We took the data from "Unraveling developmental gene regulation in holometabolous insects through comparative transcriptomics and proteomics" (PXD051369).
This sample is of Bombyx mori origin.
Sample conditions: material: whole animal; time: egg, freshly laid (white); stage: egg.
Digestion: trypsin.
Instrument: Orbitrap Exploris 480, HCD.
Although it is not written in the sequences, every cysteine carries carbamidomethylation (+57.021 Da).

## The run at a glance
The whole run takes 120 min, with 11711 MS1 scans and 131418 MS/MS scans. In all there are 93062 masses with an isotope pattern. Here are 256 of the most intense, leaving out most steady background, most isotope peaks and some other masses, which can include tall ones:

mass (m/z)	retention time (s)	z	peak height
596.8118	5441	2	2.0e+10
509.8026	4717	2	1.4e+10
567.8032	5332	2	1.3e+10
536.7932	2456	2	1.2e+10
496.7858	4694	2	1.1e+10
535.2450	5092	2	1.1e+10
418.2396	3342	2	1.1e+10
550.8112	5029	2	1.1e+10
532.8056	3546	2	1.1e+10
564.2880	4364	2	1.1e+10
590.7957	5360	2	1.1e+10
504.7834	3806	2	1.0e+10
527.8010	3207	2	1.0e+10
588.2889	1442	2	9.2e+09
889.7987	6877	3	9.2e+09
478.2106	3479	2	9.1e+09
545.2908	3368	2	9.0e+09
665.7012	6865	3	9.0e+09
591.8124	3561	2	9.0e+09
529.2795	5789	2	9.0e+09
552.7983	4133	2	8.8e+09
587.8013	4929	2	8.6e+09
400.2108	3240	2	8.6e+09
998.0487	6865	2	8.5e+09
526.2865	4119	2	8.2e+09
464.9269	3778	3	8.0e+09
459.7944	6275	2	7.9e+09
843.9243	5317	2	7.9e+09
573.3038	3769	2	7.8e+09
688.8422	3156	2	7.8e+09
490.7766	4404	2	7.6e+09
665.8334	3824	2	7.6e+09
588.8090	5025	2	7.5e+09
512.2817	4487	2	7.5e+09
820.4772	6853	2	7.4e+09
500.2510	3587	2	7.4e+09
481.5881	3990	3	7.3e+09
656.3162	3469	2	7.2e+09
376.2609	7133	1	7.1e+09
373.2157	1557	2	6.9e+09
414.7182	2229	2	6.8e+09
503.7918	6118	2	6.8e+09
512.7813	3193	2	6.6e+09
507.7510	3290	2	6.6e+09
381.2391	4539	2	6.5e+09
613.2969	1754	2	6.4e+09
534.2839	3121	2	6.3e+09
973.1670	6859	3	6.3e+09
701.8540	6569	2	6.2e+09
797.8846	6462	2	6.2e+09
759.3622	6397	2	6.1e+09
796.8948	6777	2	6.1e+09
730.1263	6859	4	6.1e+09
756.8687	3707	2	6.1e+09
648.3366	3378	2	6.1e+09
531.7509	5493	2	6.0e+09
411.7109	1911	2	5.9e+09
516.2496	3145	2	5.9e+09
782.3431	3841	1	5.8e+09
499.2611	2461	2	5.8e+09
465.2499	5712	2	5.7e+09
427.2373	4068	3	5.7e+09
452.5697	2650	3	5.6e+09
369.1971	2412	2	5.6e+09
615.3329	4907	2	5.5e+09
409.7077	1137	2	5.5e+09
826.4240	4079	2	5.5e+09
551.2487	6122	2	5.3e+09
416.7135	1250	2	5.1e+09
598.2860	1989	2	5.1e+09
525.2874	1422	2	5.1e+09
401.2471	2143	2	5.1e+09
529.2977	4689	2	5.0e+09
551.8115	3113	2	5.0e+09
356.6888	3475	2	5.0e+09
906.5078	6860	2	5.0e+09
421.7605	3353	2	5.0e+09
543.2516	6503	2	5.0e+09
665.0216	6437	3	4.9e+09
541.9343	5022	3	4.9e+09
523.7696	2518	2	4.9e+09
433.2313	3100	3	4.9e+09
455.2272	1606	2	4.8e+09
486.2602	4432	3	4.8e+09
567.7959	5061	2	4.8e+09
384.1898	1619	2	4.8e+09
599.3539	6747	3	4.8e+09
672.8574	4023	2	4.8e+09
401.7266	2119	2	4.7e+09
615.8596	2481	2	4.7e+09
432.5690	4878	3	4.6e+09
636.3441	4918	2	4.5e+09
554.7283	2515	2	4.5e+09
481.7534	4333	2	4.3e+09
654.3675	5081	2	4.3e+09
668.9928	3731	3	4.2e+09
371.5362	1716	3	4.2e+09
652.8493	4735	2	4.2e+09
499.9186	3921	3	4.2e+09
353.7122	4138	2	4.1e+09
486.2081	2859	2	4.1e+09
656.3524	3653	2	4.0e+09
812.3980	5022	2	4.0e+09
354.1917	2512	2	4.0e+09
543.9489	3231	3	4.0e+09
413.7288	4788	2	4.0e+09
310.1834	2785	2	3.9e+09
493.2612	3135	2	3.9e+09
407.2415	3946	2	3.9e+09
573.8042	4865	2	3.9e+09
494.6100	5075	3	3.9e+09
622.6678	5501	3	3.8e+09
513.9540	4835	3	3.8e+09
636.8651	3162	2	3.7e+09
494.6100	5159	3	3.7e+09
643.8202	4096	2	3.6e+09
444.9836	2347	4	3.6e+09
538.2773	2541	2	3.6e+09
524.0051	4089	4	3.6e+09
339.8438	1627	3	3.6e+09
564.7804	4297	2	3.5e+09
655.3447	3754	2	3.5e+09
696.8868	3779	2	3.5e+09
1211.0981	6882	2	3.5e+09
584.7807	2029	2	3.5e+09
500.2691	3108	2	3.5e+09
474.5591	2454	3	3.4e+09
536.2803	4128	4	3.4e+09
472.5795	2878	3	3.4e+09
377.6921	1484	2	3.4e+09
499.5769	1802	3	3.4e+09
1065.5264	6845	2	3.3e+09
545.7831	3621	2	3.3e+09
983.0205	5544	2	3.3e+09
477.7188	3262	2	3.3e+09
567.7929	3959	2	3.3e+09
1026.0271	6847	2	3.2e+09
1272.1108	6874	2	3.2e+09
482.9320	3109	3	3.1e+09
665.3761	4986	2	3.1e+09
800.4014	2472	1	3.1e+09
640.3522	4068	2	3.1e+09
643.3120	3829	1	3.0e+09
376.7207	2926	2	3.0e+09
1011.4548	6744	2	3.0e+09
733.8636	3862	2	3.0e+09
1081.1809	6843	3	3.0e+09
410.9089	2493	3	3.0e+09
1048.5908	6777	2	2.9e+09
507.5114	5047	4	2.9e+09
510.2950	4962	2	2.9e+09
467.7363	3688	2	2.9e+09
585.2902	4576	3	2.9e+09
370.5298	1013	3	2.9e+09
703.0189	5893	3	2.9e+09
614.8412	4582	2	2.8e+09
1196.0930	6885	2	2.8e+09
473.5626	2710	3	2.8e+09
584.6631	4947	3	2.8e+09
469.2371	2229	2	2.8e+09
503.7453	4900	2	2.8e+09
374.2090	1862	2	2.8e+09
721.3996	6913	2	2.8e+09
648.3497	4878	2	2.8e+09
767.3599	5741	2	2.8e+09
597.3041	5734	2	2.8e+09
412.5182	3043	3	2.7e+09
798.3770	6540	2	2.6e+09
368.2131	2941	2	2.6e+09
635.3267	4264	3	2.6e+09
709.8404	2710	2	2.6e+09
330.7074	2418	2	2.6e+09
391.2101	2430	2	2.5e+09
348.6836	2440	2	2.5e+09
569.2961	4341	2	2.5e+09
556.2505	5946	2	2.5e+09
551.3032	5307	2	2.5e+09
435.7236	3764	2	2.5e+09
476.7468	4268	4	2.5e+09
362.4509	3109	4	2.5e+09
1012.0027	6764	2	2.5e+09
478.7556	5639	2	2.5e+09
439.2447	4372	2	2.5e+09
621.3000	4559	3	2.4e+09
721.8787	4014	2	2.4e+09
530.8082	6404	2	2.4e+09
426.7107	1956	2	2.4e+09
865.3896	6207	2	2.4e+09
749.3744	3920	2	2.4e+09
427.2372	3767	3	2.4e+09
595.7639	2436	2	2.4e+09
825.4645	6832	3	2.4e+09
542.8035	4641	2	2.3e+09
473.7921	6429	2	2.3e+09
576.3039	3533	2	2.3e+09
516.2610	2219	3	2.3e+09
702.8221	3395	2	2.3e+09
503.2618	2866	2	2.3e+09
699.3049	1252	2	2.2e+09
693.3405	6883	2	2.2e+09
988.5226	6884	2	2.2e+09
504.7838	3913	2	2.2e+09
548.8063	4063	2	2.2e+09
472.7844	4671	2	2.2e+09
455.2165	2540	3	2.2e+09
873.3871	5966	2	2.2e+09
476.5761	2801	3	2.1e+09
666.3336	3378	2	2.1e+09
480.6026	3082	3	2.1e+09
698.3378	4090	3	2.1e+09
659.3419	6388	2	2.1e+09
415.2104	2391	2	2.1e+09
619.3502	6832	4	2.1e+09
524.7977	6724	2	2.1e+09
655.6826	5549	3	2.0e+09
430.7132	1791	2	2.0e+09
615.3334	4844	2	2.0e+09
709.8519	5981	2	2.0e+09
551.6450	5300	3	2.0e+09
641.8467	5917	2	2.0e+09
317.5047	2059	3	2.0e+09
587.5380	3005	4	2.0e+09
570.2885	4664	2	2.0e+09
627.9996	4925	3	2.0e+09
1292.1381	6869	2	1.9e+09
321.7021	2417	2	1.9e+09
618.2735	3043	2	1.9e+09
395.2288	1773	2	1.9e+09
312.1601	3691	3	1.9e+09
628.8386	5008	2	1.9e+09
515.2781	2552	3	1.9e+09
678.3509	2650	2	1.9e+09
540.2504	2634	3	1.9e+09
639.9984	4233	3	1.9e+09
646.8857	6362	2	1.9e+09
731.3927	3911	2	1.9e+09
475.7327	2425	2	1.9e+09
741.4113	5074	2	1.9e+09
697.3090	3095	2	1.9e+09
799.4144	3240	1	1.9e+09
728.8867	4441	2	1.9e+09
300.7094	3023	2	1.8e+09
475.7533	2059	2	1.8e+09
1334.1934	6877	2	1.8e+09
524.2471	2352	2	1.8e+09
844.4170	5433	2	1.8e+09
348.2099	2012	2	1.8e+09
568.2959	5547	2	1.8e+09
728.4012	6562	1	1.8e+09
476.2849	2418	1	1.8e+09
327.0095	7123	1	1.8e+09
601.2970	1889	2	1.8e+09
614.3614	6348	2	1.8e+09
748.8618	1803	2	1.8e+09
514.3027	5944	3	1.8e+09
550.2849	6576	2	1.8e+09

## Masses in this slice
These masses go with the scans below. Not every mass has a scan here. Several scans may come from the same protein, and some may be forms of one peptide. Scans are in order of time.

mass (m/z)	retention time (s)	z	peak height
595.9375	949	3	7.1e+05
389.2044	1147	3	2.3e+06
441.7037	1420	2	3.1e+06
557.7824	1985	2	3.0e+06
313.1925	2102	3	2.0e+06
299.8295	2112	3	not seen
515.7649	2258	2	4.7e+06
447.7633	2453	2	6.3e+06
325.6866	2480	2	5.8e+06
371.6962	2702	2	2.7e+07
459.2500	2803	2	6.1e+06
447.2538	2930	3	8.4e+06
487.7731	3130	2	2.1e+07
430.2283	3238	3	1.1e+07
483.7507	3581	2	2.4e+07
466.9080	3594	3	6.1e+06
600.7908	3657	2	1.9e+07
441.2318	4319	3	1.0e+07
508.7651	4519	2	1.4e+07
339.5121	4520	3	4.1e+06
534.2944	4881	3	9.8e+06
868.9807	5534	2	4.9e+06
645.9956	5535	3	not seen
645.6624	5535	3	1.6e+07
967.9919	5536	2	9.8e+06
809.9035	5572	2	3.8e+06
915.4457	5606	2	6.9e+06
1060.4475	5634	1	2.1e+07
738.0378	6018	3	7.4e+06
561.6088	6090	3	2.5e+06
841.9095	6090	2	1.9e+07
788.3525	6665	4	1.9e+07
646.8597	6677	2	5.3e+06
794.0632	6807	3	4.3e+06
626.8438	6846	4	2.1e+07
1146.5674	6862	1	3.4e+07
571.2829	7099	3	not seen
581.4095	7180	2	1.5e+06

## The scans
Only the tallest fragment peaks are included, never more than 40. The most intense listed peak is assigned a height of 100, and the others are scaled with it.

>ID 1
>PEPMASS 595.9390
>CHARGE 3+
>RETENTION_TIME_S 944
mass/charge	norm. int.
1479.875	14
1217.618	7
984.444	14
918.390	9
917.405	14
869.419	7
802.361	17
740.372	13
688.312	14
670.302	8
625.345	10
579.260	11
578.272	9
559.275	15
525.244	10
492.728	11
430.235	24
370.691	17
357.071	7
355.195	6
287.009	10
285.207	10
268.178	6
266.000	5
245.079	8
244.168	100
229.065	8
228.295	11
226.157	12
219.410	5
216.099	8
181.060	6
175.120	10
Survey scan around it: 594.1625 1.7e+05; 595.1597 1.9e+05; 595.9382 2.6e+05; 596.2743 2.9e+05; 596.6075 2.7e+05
First choice: RKPNEDEDNEEGEPK (secure)
Protein: Nucleoplasmin isoform 2 (692956, Q2F5N9)
Annotated peaks:
m/z 244.168: y(2)
m/z 430.235: y(4)
m/z 802.361: y(7)
m/z 370.691: b(6)²⁺
m/z 559.275: y(5)
m/z 688.312: y(6)
m/z 984.444: b(8)
m/z 917.405: y(8)
m/z 740.372: b(6)
m/z 226.157: y(2)-H2O
m/z 492.728: b(8)²⁺
m/z 285.207: b(2)
m/z 625.345: b(5)
m/z 670.302: y(6)-H2O
m/z 245.079: internal ED
m/z 869.419: b(7)
m/z 268.178: b(2)-NH3
m/z 355.195: y(3)-H2O

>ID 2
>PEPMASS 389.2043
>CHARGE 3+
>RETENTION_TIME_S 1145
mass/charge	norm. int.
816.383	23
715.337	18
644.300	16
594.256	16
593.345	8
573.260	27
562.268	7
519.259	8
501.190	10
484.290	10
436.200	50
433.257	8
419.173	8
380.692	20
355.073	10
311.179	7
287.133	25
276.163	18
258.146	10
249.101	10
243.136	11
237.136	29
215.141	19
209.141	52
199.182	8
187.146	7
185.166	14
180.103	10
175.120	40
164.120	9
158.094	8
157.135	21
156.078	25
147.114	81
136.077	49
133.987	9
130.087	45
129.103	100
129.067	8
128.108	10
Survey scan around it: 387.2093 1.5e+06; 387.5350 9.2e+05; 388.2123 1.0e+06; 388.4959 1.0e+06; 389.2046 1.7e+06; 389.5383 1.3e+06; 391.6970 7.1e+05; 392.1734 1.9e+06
First choice: HVLTAAHCTR (secure)
Protein: Phenoloxidase-activating factor 2 (732952, Q1HPZ8)
Annotated peaks:
m/z 209.141: a(2)
m/z 436.200: y(3)
m/z 175.120: y(1)
m/z 237.136: b(2)
m/z 573.260: y(4)
m/z 287.133: y(4)²⁺
m/z 816.383: y(7)
m/z 715.337: y(6)
m/z 644.300: y(5)
m/z 433.257: b(4)-H2O
m/z 419.173: y(3)-NH3
m/z 593.345: b(6)
m/z 158.094: y(1)-NH3

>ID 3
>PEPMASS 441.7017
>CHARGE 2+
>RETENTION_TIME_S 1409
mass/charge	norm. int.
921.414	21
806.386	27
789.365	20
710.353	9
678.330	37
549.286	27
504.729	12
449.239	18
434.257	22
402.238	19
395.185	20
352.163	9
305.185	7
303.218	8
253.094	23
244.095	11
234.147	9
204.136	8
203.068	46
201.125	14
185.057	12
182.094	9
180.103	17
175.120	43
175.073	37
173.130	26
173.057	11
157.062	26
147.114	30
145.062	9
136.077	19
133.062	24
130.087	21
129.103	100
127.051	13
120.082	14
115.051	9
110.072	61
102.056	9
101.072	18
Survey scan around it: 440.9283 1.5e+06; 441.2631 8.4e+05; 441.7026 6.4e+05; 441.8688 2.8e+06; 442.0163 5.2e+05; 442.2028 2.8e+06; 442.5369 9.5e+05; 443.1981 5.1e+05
First choice: GDGGFGSTGK (probable)
Protein: Deoxyuridine 5'-triphosphate nucleotidohydrolase (101741979, A0A8R2ALK9)
Annotated peaks:
m/z 129.103: y(1)-H2O
m/z 147.114: y(1)
m/z 130.087: y(1)-NH3
m/z 449.239: y(5)
m/z 120.082: imm. F
m/z 173.057: b(2)
m/z 710.353: y(8)
m/z 145.062: a(2)
m/z 204.136: y(2)
m/z 305.185: y(3)
Likely interfering peptide: LSDSDQEDMKR (3+), giving y(1) 175.120, b(2) 201.125, y(2) 303.218, y(3) 434.257, y(4) 549.286, y(5) 678.330, y(6) 806.386, y(7) 921.414

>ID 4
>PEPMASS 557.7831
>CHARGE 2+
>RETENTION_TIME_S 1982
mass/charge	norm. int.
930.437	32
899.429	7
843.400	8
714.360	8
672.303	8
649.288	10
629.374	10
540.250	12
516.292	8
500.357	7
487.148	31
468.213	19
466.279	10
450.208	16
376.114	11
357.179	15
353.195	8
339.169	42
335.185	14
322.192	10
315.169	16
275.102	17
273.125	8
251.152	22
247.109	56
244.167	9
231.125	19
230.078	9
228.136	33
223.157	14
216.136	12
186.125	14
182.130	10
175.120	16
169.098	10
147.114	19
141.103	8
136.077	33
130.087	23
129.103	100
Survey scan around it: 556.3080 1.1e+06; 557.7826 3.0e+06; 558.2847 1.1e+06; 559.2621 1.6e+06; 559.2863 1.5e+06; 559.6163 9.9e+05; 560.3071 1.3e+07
First choice: NLEEYYRK (uncertain)
Protein: Putative ATP-dependent RNA helicase TDRD12 (TDRD12, Q1XG89), if the peptide is right
Annotated peaks:
m/z 129.103: y(1)-H2O
m/z 339.169: b(3)-H2O
m/z 228.136: b(2)
m/z 136.077: imm. Y
m/z 130.087: y(1)-NH3
m/z 147.114: y(1)
m/z 468.213: b(4)-H2O
m/z 357.179: b(3)
m/z 466.279: y(3)
m/z 649.288: b(5)

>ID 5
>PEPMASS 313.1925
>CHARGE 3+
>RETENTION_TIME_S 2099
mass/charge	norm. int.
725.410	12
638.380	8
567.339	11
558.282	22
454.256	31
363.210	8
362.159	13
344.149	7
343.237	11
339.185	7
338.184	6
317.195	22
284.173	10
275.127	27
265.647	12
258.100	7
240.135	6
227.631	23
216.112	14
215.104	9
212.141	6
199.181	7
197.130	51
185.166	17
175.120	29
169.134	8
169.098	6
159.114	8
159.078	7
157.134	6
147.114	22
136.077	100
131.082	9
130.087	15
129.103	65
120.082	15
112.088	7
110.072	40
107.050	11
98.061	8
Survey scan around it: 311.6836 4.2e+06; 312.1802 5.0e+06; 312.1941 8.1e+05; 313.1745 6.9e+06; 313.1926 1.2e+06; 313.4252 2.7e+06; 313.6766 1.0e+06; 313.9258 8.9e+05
First choice: IVSALHAAR (secure)
Protein: Cullin family profile domain-containing protein (A0A8R2DKM3)
Annotated peaks:
m/z 110.072: imm. H
m/z 454.256: y(4)
m/z 175.120: y(1)
m/z 227.631: y(4)²⁺
m/z 317.195: y(3)
m/z 185.166: a(2)
m/z 725.410: y(7)
m/z 567.339: y(5)
m/z 284.173: y(5)²⁺
m/z 638.380: y(6)
m/z 363.210: y(7)²⁺
m/z 112.088: imm. R-NH3

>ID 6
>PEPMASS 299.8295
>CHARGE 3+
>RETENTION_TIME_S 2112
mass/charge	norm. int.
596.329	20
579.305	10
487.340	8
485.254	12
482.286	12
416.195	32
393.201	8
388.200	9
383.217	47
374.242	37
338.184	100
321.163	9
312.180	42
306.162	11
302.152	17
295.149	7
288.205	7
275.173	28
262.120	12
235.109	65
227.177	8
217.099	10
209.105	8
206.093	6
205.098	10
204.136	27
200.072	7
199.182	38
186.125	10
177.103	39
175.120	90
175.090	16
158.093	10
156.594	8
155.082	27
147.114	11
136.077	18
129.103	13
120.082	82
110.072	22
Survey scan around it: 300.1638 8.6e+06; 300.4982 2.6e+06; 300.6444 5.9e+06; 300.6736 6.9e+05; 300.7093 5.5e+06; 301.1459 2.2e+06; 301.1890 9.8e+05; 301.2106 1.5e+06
First choice: PGFNVAHR (secure)
Protein: Ribosomal protein L11 (RpL11, Q5UAS8)
Annotated peaks:
m/z 175.120: y(1)
m/z 120.082: imm. F
m/z 383.217: y(3)
m/z 312.180: y(2)
m/z 177.103: internal GF-CO
m/z 416.195: b(4)
m/z 155.082: b(2)
m/z 110.072: imm. H
m/z 596.329: y(5)
m/z 302.152: b(3)
m/z 482.286: y(4)
m/z 262.120: internal FN
m/z 205.098: internal GF
m/z 158.093: y(1)-NH3
m/z 579.305: y(5)-NH3
m/z 388.200: a(4)
m/z 209.105: internal AH
m/z 156.594: y(2)²⁺

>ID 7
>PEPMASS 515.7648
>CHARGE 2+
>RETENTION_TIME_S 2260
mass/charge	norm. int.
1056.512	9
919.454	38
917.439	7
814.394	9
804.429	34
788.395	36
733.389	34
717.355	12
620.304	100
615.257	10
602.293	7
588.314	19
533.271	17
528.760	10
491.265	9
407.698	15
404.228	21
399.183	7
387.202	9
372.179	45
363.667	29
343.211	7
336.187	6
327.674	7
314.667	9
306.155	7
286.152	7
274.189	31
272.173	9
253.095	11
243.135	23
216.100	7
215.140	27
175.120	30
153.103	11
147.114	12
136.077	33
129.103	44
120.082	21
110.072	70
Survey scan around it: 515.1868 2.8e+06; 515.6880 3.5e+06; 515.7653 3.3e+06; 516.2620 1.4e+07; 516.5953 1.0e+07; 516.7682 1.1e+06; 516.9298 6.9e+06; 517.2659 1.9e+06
First choice: LEAEGAADVR (probable); else LEAELNADR (outside chance)
Protein: Tyrosine-protein phosphatase non-receptor type 9 (A0A8R2G9H2)
Annotated peaks, assuming the first:
m/z 788.395: y(8)
m/z 274.189: y(2)
m/z 175.120: y(1)
m/z 215.140: a(2)
m/z 243.135: b(2)
m/z 588.314: y(6)
m/z 717.355: y(7)
m/z 917.439: y(9)
Likely interfering peptide: KNTFHDAISETQR (3+), giving y(3) 404.228, b(4) 491.265, y(4) 533.271, y(5) 620.304, y(6) 733.389, y(7) 804.429, b(7) 814.394, y(8) 919.454, y(9) 1056.512

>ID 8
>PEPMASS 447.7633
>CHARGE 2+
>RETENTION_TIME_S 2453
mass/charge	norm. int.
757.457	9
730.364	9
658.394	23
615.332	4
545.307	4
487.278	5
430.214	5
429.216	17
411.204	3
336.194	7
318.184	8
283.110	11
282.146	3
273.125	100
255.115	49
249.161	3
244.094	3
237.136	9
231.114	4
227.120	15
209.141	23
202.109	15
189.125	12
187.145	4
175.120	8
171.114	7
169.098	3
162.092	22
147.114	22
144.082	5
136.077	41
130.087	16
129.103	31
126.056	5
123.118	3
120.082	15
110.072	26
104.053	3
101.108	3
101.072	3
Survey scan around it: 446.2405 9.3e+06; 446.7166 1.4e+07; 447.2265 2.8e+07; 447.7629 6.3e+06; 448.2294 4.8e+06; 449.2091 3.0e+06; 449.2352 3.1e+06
First choice: HVLAGLER (secure)
Protein: Cullin family profile domain-containing protein (A0A8R2DKM3)
Annotated peaks:
m/z 110.072: imm. H
m/z 658.394: y(6)
m/z 209.141: a(2)
m/z 757.457: y(7)
m/z 237.136: b(2)
m/z 175.120: y(1)
m/z 545.307: y(5)

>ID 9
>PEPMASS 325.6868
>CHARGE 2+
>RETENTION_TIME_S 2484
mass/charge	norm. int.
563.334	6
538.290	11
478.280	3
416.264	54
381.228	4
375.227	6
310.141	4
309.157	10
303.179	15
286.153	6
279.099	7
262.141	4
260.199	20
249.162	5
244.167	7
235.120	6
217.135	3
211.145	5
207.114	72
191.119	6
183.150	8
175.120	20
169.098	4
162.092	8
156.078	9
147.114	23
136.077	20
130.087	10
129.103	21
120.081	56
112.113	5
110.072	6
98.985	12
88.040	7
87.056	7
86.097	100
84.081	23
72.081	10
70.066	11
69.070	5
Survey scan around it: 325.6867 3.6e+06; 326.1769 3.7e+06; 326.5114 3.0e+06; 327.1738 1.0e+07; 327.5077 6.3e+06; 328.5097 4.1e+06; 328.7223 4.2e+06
First choice: no confident match

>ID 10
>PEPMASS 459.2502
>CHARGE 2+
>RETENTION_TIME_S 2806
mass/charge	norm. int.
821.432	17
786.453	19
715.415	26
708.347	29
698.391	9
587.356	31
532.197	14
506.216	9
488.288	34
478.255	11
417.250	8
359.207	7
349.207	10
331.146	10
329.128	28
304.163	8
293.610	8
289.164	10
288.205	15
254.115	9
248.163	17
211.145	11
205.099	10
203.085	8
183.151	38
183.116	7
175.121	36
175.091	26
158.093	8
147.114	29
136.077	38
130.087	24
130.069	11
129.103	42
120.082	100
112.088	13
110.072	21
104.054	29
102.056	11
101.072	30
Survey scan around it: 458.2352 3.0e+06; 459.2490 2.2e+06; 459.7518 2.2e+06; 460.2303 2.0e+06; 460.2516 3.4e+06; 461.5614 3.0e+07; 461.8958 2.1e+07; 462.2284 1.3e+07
First choice: MAQVAIER (secure)
Protein: Peptide-N(4)-(N-acetyl-beta-glucosaminyl)asparagine amidase (A0A8R2M3U6)
Annotated peaks:
m/z 175.121: y(1)
m/z 488.288: y(4)
m/z 587.356: y(5)
m/z 101.072: imm. Q
m/z 104.054: imm. M
m/z 175.091: a(2)
m/z 715.415: y(6)
m/z 786.453: y(7)
m/z 112.088: imm. R-NH3
m/z 102.056: imm. E
m/z 349.207: y(6)-H2O²⁺
m/z 331.146: b(3)
m/z 698.391: y(6)-NH3
m/z 203.085: b(2)
m/z 158.093: y(1)-NH3
m/z 304.163: y(2)
m/z 417.250: y(3)

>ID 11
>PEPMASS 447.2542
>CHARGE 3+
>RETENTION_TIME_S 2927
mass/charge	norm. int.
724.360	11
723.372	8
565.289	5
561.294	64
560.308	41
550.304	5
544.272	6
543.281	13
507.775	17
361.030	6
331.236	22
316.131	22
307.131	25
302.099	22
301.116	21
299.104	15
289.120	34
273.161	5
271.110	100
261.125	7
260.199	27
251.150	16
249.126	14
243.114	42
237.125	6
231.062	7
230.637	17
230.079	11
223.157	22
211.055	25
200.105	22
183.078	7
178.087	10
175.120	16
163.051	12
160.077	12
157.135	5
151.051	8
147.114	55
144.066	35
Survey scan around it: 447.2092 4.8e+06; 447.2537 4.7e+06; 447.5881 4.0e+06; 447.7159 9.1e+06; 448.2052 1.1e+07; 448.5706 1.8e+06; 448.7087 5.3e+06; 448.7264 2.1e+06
First choice: HILADKCEIIK (probable)
Protein: Phosphomevalonate kinase (692835, A0A8R2GBA3)
Annotated peaks:
m/z 147.114: y(1)
m/z 260.199: y(2)
m/z 223.157: a(2)
m/z 251.150: b(2)
m/z 550.304: b(5)

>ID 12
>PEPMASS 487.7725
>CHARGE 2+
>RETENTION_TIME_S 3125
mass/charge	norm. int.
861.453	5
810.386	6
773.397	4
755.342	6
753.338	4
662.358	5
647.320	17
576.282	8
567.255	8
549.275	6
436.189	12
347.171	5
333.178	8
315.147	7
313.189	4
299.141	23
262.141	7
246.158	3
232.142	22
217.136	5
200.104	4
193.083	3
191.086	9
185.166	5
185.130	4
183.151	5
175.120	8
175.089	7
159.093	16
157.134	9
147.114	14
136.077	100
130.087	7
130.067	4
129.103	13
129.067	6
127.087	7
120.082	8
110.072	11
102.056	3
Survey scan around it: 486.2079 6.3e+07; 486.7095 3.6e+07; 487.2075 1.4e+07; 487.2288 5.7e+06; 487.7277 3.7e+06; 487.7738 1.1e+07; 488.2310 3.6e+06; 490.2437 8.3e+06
First choice: IAQLICEK (secure)
Protein: Deoxyuridine 5'-triphosphate nucleotidohydrolase (101741979, A0A8R2ALK9)
Annotated peaks:
m/z 147.114: y(1)
m/z 129.103: y(1)-H2O
m/z 436.189: y(3)
m/z 157.134: a(2)
m/z 130.087: y(1)-NH3
m/z 549.275: y(4)
m/z 662.358: y(5)
m/z 861.453: y(7)
m/z 773.397: y(6)-NH3
m/z 185.130: b(2)
m/z 313.189: b(3)
m/z 102.056: imm. E

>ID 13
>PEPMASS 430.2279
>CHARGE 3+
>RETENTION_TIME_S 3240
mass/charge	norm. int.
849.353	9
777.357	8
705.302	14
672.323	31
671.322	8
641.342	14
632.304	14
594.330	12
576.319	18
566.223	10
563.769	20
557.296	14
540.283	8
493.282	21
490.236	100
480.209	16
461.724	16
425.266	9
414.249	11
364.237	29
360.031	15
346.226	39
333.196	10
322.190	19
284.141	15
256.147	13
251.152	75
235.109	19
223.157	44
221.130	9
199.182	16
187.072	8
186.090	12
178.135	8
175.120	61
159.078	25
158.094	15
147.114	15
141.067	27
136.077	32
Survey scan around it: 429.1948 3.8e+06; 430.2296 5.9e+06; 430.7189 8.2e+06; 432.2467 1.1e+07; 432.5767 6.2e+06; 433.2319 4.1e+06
First choice: SGKDFLTDHLR (probable)
Protein: Phosphomevalonate kinase (692835, A0A8R2GBA3)
Annotated peaks:
m/z 175.120: y(1)
m/z 158.094: y(1)-NH3
m/z 641.342: y(5)
m/z 425.266: y(3)
m/z 540.283: y(4)

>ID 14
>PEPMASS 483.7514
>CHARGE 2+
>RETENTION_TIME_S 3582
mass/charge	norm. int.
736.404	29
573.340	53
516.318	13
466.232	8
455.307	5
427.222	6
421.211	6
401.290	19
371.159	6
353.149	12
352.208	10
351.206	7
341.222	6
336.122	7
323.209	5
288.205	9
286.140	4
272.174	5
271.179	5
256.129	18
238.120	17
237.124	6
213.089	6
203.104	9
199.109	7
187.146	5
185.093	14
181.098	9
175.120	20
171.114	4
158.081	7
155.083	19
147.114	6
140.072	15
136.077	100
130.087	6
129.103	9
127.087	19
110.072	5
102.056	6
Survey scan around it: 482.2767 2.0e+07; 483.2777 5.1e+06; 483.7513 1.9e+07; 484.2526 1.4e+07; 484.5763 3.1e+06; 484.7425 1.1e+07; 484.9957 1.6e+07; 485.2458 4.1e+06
First choice: ETYGDIIR (secure)
Protein: Phosphomevalonate kinase (692835, A0A8R2GBA3)
Annotated peaks:
m/z 136.077: imm. Y
m/z 573.340: y(5)
m/z 736.404: y(6)
m/z 175.120: y(1)
m/z 401.290: y(3)
m/z 516.318: y(4)
m/z 203.104: a(2)
m/z 288.205: y(2)
m/z 336.122: internal YGD
m/z 213.089: b(2)-H2O
m/z 102.056: a(1)
m/z 271.179: y(2)-NH3
m/z 286.140: internal GDI

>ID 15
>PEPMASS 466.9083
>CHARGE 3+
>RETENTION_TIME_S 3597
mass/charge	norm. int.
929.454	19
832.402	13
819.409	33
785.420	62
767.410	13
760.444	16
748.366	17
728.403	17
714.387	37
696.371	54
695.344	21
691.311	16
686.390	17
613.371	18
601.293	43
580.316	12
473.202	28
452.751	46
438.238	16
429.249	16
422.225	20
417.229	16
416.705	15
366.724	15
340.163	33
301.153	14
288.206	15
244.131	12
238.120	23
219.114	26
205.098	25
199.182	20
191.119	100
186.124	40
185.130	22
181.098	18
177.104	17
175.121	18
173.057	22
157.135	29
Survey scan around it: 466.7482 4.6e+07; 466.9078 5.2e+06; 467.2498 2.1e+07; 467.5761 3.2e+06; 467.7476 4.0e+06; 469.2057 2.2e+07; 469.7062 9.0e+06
First choice: ILENPHDYELR (secure)
Protein: Peptide-N(4)-(N-acetyl-beta-glucosaminyl)asparagine amidase (A0A8R2M3U6)
Annotated peaks:
m/z 819.409: b(7)
m/z 695.344: y(5)
m/z 199.182: a(2)
m/z 929.454: y(7)
m/z 175.121: y(1)
m/z 416.705: y(6)²⁺
m/z 288.206: y(2)
m/z 832.402: y(6)
m/z 580.316: y(4)

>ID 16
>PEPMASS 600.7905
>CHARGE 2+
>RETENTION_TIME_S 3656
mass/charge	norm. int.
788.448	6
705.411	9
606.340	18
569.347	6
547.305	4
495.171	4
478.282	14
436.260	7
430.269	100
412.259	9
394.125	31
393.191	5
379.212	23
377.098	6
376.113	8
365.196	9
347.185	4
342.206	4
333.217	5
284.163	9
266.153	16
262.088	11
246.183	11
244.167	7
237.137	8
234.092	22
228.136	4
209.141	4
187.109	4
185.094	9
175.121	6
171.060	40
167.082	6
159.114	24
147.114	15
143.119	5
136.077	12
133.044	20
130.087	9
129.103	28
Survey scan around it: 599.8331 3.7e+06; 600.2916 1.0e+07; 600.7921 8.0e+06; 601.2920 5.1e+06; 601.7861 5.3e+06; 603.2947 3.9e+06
First choice: SVDNEFTYPK via the M+1 peak (uncertain)
Protein: Peptide-N(4)-(N-acetyl-beta-glucosaminyl)asparagine amidase (A0A8R2M3U6), if the peptide is right
Annotated peaks:
m/z 129.103: y(1)-H2O
m/z 159.114: a(2)
m/z 147.114: y(1)
m/z 136.077: imm. Y
m/z 130.087: y(1)-NH3
m/z 244.167: y(2)
m/z 187.109: b(2)

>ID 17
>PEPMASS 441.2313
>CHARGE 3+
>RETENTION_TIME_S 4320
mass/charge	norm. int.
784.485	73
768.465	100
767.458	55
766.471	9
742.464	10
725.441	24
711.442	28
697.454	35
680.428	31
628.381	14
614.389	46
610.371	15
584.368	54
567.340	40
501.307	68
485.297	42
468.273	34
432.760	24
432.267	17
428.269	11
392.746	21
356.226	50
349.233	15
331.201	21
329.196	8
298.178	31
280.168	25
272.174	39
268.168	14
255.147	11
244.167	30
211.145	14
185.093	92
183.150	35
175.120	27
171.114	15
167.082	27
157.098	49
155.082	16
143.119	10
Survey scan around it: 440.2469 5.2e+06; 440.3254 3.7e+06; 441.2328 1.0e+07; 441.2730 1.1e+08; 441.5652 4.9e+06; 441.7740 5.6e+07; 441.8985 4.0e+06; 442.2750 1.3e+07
First choice: not identified

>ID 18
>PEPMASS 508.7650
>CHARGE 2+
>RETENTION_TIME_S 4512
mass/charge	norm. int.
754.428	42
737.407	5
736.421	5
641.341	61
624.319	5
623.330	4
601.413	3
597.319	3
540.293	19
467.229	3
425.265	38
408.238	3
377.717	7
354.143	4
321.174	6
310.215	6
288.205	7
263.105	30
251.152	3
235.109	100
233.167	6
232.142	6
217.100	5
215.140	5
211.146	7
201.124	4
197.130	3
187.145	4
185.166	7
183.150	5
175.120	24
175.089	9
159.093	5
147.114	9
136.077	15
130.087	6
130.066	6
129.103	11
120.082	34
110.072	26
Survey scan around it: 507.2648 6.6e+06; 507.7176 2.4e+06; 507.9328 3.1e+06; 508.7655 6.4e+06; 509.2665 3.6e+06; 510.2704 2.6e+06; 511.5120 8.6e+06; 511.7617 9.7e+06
Compared with scan 13, the neutral mass is about 272.15 Da lighter. The peaks in common include scan 13's y(1), y(3), y(4) and y(5).
First choice: DFLTDHLR (secure)
Protein: Phosphomevalonate kinase (692835, A0A8R2GBA3)
Annotated peaks:
m/z 235.109: a(2)
m/z 641.341: y(5)
m/z 754.428: y(6)
m/z 425.265: y(3)
m/z 120.082: imm. F
m/z 263.105: b(2)
m/z 110.072: imm. H
m/z 175.120: y(1)
m/z 540.293: y(4)
m/z 377.717: y(6)²⁺
m/z 288.205: y(2)
m/z 321.174: y(5)²⁺
m/z 736.421: y(6)-H2O
m/z 624.319: y(5)-NH3
m/z 215.140: internal LT
m/z 623.330: y(5)-H2O
m/z 354.143: internal TDH
m/z 187.145: internal LT-CO
m/z 197.130: internal LT-H2O
m/z 408.238: y(3)-NH3
m/z 251.152: internal HL
m/z 467.229: internal LTDH

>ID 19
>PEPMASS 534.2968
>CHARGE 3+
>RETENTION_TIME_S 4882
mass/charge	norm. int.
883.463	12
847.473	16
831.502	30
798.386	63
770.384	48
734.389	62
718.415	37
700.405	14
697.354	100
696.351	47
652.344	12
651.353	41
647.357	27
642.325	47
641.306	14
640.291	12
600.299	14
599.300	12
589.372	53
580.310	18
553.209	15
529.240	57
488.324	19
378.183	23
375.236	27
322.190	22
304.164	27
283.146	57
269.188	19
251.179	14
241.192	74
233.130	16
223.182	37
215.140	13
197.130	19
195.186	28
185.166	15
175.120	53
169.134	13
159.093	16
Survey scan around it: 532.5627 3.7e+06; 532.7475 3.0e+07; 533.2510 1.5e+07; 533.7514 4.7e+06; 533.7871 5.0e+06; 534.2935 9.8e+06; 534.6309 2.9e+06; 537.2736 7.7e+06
First choice: NREELQLETLSIR (secure)
Protein: Small nuclear ribonucleoprotein Sm D1 (732940, Q1HQ16)
Annotated peaks:
m/z 529.240: b(4)
m/z 589.372: y(5)
m/z 175.120: y(1)
m/z 770.384: b(6)
m/z 642.325: b(5)
m/z 718.415: y(6)
m/z 831.502: y(7)
m/z 375.236: y(3)
m/z 488.324: y(4)
m/z 700.405: y(6)-H2O
m/z 883.463: b(7)

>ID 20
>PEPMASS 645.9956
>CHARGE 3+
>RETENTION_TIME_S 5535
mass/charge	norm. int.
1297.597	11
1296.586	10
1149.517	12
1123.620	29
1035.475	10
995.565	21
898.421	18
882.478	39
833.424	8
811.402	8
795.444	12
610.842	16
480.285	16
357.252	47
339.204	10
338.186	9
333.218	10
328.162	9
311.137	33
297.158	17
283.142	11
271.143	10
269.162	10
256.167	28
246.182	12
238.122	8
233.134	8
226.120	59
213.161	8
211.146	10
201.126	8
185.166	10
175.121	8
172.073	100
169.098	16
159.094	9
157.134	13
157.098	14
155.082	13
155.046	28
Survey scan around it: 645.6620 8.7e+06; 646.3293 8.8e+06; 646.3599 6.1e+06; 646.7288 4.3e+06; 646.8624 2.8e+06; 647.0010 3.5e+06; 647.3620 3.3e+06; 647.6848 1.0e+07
First choice: GNVGVVLFNHSDTDFSVK via the M+1 peak (secure)
Protein: Deoxyuridine 5'-triphosphate nucleotidohydrolase (101741979, A0A8R2ALK9)
Annotated peaks:
m/z 172.073: b(2)
m/z 882.478: b(9)-H2O
m/z 311.137: b(4)-NH3
m/z 155.046: b(2)-NH3
m/z 256.167: internal VGV
m/z 898.421: y(8)
m/z 480.285: y(4)
m/z 157.098: internal VG
m/z 246.182: y(2)
m/z 1149.517: y(10)
m/z 1297.597: y(11)+i
m/z 1035.475: y(9)
m/z 333.218: y(3)
m/z 271.143: b(3)
m/z 185.166: internal VL-CO
m/z 1296.586: y(11)
m/z 328.162: b(4)
m/z 213.161: internal VL
m/z 811.402: y(7)

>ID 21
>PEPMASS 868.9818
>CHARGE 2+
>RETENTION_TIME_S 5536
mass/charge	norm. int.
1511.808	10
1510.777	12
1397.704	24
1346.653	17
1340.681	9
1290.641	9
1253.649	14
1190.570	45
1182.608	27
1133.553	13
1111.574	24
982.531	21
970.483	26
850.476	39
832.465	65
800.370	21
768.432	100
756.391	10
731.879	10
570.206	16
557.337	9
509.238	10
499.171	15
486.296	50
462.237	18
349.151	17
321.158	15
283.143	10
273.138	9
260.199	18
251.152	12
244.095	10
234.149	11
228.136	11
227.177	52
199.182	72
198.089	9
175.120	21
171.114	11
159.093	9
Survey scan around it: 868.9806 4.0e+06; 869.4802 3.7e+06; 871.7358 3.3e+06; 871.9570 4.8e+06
First choice: LILGSAAEDVPNAPEIK (secure)
Protein: DNA replication complex GINS protein PSF2 (101737596, A0A8R2AVT7)
Annotated peaks:
m/z 768.432: y(7)
m/z 199.182: a(2)
m/z 227.177: b(2)
m/z 486.296: y(4)
m/z 850.476: y(8)-NH3
m/z 1182.608: y(11)
m/z 1397.704: y(14)
m/z 1111.574: y(10)
m/z 982.531: y(9)
m/z 260.199: y(2)
m/z 1253.649: y(12)
m/z 1510.777: y(15)
m/z 171.114: internal LG
m/z 283.143: internal PNA
m/z 509.238: internal PNAPE
m/z 1340.681: y(13)
m/z 557.337: y(5)

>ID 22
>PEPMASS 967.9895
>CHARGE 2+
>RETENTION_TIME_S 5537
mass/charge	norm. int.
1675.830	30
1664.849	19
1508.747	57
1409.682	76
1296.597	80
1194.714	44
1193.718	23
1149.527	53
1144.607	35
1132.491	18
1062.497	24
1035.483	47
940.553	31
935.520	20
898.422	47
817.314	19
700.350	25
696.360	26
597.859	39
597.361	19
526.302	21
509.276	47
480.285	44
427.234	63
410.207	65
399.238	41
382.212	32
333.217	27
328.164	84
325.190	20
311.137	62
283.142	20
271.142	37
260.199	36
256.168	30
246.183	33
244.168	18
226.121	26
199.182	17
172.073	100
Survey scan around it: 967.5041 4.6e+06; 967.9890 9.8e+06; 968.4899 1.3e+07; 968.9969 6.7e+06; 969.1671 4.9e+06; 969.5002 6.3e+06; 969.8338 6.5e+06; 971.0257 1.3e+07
First choice: GNVGVVLFNHSDTDFSVK (secure)
Protein: Deoxyuridine 5'-triphosphate nucleotidohydrolase (101741979, A0A8R2ALK9)
Annotated peaks:
m/z 172.073: b(2)
m/z 328.164: b(4)
m/z 1296.597: y(11)
m/z 1409.682: y(12)
m/z 410.207: b(5)-NH3
m/z 427.234: b(5)
m/z 311.137: b(4)-NH3
m/z 1508.747: y(13)
m/z 1149.527: y(10)
m/z 898.422: y(8)
m/z 509.276: b(6)-NH3
m/z 1035.483: y(9)
m/z 480.285: y(4)
m/z 399.238: a(5)
m/z 271.142: b(3)
m/z 246.183: y(2)
m/z 256.168: internal VGV
m/z 333.217: y(3)
m/z 696.360: y(6)
m/z 526.302: b(6)
m/z 1664.849: y(15)
m/z 1132.491: y(10)-NH3

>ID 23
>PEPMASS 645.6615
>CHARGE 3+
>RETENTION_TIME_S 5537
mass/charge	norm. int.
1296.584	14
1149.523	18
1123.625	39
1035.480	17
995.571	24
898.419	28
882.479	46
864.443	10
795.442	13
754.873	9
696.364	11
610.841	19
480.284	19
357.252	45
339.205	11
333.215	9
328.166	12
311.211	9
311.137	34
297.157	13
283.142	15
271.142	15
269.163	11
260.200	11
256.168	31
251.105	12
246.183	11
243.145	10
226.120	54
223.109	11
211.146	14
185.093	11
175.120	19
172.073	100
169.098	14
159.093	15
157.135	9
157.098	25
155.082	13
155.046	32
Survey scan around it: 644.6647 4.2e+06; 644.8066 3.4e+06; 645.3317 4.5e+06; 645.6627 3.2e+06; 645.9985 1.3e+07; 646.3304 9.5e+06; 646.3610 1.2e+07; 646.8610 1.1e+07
The same neutral mass as scan 22, at another charge and at about the same time. Recurring here: that scan's y(2), y(3), y(4), y(6), y(8), y(9), y(10) and y(11).
First choice: GNVGVVLFNHSDTDFSVK (secure)
Protein: Deoxyuridine 5'-triphosphate nucleotidohydrolase (101741979, A0A8R2ALK9)
Annotated peaks:
m/z 172.073: b(2)
m/z 311.137: b(4)-NH3
m/z 155.046: b(2)-NH3
m/z 256.168: internal VGV
m/z 898.419: y(8)
m/z 157.098: internal VG
m/z 480.284: y(4)
m/z 1149.523: y(10)
m/z 1035.480: y(9)
m/z 271.142: b(3)
m/z 1296.584: y(11)
m/z 328.166: b(4)
m/z 696.364: y(6)
m/z 246.183: y(2)
m/z 243.145: a(3)
m/z 754.873: y(13)²⁺
m/z 333.215: y(3)

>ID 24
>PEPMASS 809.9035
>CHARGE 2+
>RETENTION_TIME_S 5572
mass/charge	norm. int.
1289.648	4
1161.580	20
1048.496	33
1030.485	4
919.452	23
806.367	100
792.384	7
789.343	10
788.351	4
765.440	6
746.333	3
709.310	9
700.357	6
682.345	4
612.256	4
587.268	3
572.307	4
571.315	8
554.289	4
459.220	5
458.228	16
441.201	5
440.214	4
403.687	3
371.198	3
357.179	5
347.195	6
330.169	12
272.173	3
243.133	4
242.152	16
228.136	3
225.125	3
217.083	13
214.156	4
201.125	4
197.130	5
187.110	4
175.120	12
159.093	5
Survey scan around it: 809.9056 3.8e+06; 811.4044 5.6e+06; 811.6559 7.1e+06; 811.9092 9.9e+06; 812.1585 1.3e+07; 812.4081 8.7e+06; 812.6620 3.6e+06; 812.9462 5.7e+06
First choice: TDLQIELPPGCYGR (secure)
Protein: Deoxyuridine 5'-triphosphate nucleotidohydrolase (101741979, A0A8R2ALK9)
Annotated peaks:
m/z 806.367: y(7)
m/z 1048.496: y(9)
m/z 919.452: y(8)
m/z 1161.580: y(10)
m/z 242.152: internal LQ
m/z 458.228: b(4)
m/z 217.083: b(2)
m/z 175.120: y(1)
m/z 330.169: b(3)
m/z 789.343: y(7)-NH3
m/z 709.310: y(6)
m/z 571.315: b(5)
m/z 700.357: b(6)
m/z 441.201: b(4)-NH3
m/z 357.179: internal DLQ
m/z 440.214: b(4)-H2O
m/z 1030.485: y(9)-H2O
m/z 682.345: b(6)-H2O
m/z 554.289: b(5)-NH3
m/z 1289.648: y(11)
m/z 612.256: y(5)
m/z 214.156: internal LQ-CO
m/z 371.198: internal QIE
m/z 403.687: y(7)²⁺

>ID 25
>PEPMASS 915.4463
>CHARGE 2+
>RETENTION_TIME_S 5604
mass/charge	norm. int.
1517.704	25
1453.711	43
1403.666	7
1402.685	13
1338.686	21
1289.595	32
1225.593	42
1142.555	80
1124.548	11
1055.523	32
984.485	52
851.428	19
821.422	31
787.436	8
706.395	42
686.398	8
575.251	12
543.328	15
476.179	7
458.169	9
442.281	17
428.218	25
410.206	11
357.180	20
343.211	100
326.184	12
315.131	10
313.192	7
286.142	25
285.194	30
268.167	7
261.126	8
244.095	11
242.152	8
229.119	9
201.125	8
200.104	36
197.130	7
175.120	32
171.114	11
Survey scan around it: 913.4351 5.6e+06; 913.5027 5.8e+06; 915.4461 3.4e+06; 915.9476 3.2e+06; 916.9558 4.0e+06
First choice: AAGIDLM[Oxidation]SAYDYTVPAR (secure)
Protein: Deoxyuridine 5'-triphosphate nucleotidohydrolase (101741979, A0A8R2ALK9)
Annotated peaks:
m/z 343.211: y(3)
m/z 1142.555: y(10)
m/z 984.485: y(8)
m/z 1453.711: y(13)-CH4SO
m/z 1225.593: y(11)-CH4SO
m/z 706.395: y(6)
m/z 200.104: b(3)
m/z 175.120: y(1)
m/z 1055.523: y(9)
m/z 1289.595: y(11)
m/z 821.422: y(7)
m/z 285.194: a(4)
m/z 286.142: internal GID
m/z 428.218: b(5)
m/z 1517.704: y(13)
m/z 1338.686: y(12)-CH4SO
m/z 357.180: internal AGID
m/z 442.281: y(4)
m/z 543.328: y(5)
m/z 1402.685: y(12)
m/z 326.184: y(3)-NH3
m/z 410.206: b(5)-H2O
m/z 171.114: internal GI
m/z 1124.548: y(10)-H2O
m/z 229.119: internal ID
m/z 242.152: internal AGI
m/z 201.125: internal TV
m/z 197.130: internal VP
m/z 313.192: b(4)
m/z 268.167: internal VPA

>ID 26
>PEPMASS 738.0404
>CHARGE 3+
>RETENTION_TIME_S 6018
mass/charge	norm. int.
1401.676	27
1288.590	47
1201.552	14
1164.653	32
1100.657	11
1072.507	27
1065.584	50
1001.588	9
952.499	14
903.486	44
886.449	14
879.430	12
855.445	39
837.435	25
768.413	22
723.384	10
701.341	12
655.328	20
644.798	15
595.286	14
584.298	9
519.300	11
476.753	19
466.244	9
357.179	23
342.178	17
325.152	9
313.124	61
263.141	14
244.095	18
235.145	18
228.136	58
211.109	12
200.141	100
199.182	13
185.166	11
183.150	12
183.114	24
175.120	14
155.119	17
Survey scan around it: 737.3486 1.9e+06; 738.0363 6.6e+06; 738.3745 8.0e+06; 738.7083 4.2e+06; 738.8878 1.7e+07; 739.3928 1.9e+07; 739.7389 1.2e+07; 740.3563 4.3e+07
First choice: NLNLNELLSEGEYKEQYR (secure)
Protein: Phosphomevalonate kinase (692835, A0A8R2GBA3)
Annotated peaks:
m/z 200.141: a(2)
m/z 228.136: b(2)
m/z 1288.590: y(10)
m/z 1072.507: y(8)
m/z 1401.676: y(11)
m/z 357.179: internal LNE
m/z 244.095: internal NE
m/z 342.178: b(3)
m/z 644.798: y(10)²⁺
m/z 886.449: y(6)
m/z 595.286: y(4)
m/z 1201.552: y(9)
m/z 175.120: y(1)
m/z 211.109: b(2)-NH3
m/z 701.341: y(11)²⁺
m/z 879.430: y(14)²⁺
m/z 723.384: y(5)
m/z 466.244: y(3)
m/z 325.152: b(3)-NH3

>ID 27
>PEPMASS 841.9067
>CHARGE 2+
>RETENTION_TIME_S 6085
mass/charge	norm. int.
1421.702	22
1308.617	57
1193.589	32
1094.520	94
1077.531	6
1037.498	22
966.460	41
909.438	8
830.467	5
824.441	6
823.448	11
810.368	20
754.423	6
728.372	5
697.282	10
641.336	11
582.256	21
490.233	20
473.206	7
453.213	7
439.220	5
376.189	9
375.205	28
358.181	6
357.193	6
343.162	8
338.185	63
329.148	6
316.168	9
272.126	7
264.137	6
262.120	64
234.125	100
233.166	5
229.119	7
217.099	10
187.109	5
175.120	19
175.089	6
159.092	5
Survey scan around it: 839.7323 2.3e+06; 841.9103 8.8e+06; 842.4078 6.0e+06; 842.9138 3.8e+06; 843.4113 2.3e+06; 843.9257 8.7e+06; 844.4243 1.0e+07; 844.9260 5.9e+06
First choice: NFIDVGAGVIDEDYR (secure)
Protein: Deoxyuridine 5'-triphosphate nucleotidohydrolase (101741979, A0A8R2ALK9)
Annotated peaks:
m/z 234.125: a(2)
m/z 1094.520: y(10)
m/z 262.120: b(2)
m/z 338.185: y(2)
m/z 1308.617: y(12)
m/z 966.460: y(8)
m/z 1193.589: y(11)
m/z 375.205: b(3)
m/z 1037.498: y(9)
m/z 1421.702: y(13)
m/z 582.256: y(4)
m/z 490.233: b(4)
m/z 810.368: y(6)
m/z 175.120: y(1)
m/z 697.282: y(5)
m/z 376.189: internal FID
m/z 343.162: internal DVGA
m/z 909.438: y(7)
m/z 272.126: internal DVG
m/z 473.206: b(4)-NH3
m/z 229.119: internal ID
m/z 453.213: y(3)
m/z 358.181: b(3)-NH3
m/z 357.193: b(3)-H2O

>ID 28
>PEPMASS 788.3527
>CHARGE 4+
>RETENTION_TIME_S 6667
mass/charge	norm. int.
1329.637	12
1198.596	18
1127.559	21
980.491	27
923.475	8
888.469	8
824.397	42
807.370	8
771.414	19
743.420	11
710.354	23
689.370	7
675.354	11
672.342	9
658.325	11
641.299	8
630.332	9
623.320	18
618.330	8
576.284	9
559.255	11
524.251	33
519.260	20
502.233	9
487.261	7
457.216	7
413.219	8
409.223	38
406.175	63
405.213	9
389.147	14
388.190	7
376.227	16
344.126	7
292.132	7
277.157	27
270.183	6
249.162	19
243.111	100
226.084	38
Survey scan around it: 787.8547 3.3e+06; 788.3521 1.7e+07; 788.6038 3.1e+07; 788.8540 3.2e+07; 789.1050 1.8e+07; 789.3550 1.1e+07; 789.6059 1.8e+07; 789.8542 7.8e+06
First choice: no reliable match

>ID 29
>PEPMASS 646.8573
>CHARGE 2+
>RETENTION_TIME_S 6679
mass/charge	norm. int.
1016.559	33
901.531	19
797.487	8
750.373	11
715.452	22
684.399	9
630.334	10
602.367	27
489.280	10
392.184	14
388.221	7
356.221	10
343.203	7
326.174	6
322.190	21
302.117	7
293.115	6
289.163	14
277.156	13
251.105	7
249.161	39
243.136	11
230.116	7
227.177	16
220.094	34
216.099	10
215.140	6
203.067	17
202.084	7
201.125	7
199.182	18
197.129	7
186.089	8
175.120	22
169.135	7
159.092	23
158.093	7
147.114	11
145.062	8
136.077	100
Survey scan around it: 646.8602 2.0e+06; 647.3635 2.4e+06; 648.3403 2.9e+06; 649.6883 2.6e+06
First choice: YLDWILLNSR (secure)
Protein: Phenoloxidase-activating factor 2 (732952, Q1HPZ8)
Annotated peaks:
m/z 136.077: imm. Y
m/z 249.161: a(2)
m/z 1016.559: y(8)
m/z 602.367: y(5)
m/z 159.092: imm. W
m/z 175.120: y(1)
m/z 715.452: y(6)
m/z 901.531: y(7)
m/z 199.182: internal IL-CO
m/z 227.177: internal IL
m/z 392.184: b(3)
m/z 277.156: b(2)
m/z 489.280: y(4)
m/z 158.093: y(1)-NH3
m/z 302.117: internal DW
m/z 202.084: internal NS

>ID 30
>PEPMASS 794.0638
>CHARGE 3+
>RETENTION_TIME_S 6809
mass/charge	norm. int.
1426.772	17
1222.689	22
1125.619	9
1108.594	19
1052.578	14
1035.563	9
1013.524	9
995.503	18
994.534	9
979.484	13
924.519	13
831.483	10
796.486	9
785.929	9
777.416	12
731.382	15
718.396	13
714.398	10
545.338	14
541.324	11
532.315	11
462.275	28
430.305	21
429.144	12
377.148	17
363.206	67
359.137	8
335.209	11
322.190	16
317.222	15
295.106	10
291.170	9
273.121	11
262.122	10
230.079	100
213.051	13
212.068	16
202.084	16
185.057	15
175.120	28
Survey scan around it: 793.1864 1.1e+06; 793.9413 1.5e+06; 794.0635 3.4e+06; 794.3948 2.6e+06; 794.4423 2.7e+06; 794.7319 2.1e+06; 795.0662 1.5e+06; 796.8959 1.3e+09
First choice: DNFSATGNFGFGIQEHIDLGIK (probable)
Protein: Ribosomal protein L11 (RpL11, Q5UAS8)
Annotated peaks:
m/z 230.079: b(2)
m/z 1222.689: y(11)
m/z 430.305: y(4)
m/z 1426.772: y(13)
m/z 377.148: b(3)
m/z 212.068: b(2)-H2O
m/z 202.084: a(2)
m/z 317.222: y(3)
m/z 1052.578: y(9)
m/z 545.338: y(5)
m/z 924.519: y(8)
m/z 213.051: b(2)-NH3
m/z 273.121: internal TGN
m/z 262.122: internal NF
m/z 1035.563: y(9)-NH3
m/z 359.137: b(3)-H2O

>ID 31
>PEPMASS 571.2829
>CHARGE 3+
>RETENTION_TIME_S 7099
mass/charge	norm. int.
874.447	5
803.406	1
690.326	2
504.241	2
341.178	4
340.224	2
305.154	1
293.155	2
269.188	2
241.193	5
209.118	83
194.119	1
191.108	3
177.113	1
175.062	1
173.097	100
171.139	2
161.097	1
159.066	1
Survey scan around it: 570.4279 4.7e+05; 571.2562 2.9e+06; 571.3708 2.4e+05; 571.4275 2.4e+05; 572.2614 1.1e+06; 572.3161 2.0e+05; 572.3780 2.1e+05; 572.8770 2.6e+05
First choice: no reliable match

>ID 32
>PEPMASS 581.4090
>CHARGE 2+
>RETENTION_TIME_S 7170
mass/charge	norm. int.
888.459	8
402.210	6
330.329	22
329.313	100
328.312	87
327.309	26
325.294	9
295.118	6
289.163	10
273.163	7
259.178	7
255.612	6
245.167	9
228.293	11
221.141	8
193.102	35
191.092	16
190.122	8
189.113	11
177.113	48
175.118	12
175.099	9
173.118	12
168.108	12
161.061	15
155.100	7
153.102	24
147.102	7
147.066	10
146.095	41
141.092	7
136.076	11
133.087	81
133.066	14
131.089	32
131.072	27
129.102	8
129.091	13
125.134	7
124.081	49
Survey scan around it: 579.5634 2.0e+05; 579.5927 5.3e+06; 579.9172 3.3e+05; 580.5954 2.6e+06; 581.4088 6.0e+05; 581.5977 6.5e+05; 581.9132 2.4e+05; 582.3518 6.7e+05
First choice: unidentified

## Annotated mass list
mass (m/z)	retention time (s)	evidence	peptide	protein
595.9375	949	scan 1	RKPNEDEDNEEGEPK	Nucleoplasmin isoform 2 (Q2F5N9)
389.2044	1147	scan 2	HVLTAAHCTR	Phenoloxidase-activating factor 2 (Q1HPZ8)
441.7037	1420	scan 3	GDGGFGSTGK	Deoxyuridine 5'-triphosphate nucleotidohydrolase (A0A8R2ALK9)
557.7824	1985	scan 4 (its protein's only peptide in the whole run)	NLEEYYRK (uncertain)	TDRD12, if the peptide is right (rests on one peptide)
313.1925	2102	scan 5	IVSALHAAR	Cullin family profile domain-containing protein (A0A8R2DKM3)
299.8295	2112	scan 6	PGFNVAHR	RpL11
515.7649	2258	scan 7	LEAEGAADVR	Tyrosine-protein phosphatase non-receptor type 9 (A0A8R2G9H2)
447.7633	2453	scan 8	HVLAGLER	Cullin family profile domain-containing protein (A0A8R2DKM3)
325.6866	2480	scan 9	unknown	-
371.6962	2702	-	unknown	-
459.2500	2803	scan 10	MAQVAIER	Peptide-N(4)-(N-acetyl-beta-glucosaminyl)asparagine amidase (A0A8R2M3U6)
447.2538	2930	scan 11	HILADKCEIIK	Phosphomevalonate kinase (A0A8R2GBA3)
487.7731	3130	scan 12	IAQLICEK	Deoxyuridine 5'-triphosphate nucleotidohydrolase (A0A8R2ALK9)
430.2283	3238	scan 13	SGKDFLTDHLR	Phosphomevalonate kinase (A0A8R2GBA3)
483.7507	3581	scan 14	ETYGDIIR	Phosphomevalonate kinase (A0A8R2GBA3)
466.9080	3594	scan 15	ILENPHDYELR	Peptide-N(4)-(N-acetyl-beta-glucosaminyl)asparagine amidase (A0A8R2M3U6)
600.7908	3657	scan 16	SVDNEFTYPK via the M+1 peak (only a guess)	Peptide-N(4)-(N-acetyl-beta-glucosaminyl)asparagine amidase (A0A8R2M3U6), if the peptide is right
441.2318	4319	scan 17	unknown	-
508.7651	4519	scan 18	DFLTDHLR	Phosphomevalonate kinase (A0A8R2GBA3)
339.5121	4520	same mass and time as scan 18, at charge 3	DFLTDHLR	Phosphomevalonate kinase (A0A8R2GBA3)
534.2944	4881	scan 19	NREELQLETLSIR	Small nuclear ribonucleoprotein Sm D1 (Q1HQ16)
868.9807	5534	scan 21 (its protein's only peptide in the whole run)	LILGSAAEDVPNAPEIK	DNA replication complex GINS protein PSF2 (A0A8R2AVT7) (rests on one peptide)
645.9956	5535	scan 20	GNVGVVLFNHSDTDFSVK via the M+1 peak	Deoxyuridine 5'-triphosphate nucleotidohydrolase (A0A8R2ALK9)
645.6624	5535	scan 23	GNVGVVLFNHSDTDFSVK	Deoxyuridine 5'-triphosphate nucleotidohydrolase (A0A8R2ALK9)
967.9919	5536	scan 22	GNVGVVLFNHSDTDFSVK	Deoxyuridine 5'-triphosphate nucleotidohydrolase (A0A8R2ALK9)
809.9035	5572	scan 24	TDLQIELPPGCYGR	Deoxyuridine 5'-triphosphate nucleotidohydrolase (A0A8R2ALK9)
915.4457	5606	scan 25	AAGIDLM[Oxidation]SAYDYTVPAR	Deoxyuridine 5'-triphosphate nucleotidohydrolase (A0A8R2ALK9)
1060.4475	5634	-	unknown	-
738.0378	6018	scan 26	NLNLNELLSEGEYKEQYR	Phosphomevalonate kinase (A0A8R2GBA3)
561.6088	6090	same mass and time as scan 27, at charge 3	NFIDVGAGVIDEDYR	Deoxyuridine 5'-triphosphate nucleotidohydrolase (A0A8R2ALK9)
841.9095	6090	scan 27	NFIDVGAGVIDEDYR	Deoxyuridine 5'-triphosphate nucleotidohydrolase (A0A8R2ALK9)
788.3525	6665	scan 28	unknown	-
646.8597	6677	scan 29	YLDWILLNSR	Phenoloxidase-activating factor 2 (Q1HPZ8)
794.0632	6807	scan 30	DNFSATGNFGFGIQEHIDLGIK	RpL11
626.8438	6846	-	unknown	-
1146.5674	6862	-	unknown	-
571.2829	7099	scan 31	unknown	-
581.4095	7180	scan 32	unknown	-

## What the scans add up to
- Scans 2 and 29: 2 peptides of Phenoloxidase-activating factor 2 (732952, Q1HPZ8). These scans cover residues 191-200 and 379-388 of its 389 residues.
- Scans 3, 12, 20, 22, 23, 24, 25 and 27: 6 peptides of Deoxyuridine 5'-triphosphate nucleotidohydrolase (101741979, A0A8R2ALK9). These scans cover residues 28-44, 51-64, 75-107, 112-119 and 137-146 of its 147 residues.
- Scans 5 and 8: 2 peptides of Cullin family profile domain-containing protein (A0A8R2DKM3). These scans cover residues 176-184 and 253-260 of its 764 residues.
- Scans 6 and 30: 2 peptides of Ribosomal protein L11 (RpL11, Q5UAS8). These scans cover residues 112-133 and 152-159 of its 195 residues.
- Scans 10 and 15: 2 peptides of Peptide-N(4)-(N-acetyl-beta-glucosaminyl)asparagine amidase (A0A8R2M3U6). These scans cover residues 34-44 and 89-96 of its 617 residues. Scan 16 may belong here too.
- Scans 11, 13, 14, 18 and 26: 5 peptides of Phosphomevalonate kinase (692835, A0A8R2GBA3). These scans cover residues 27-48, 62-79 and 127-134 of its 198 residues.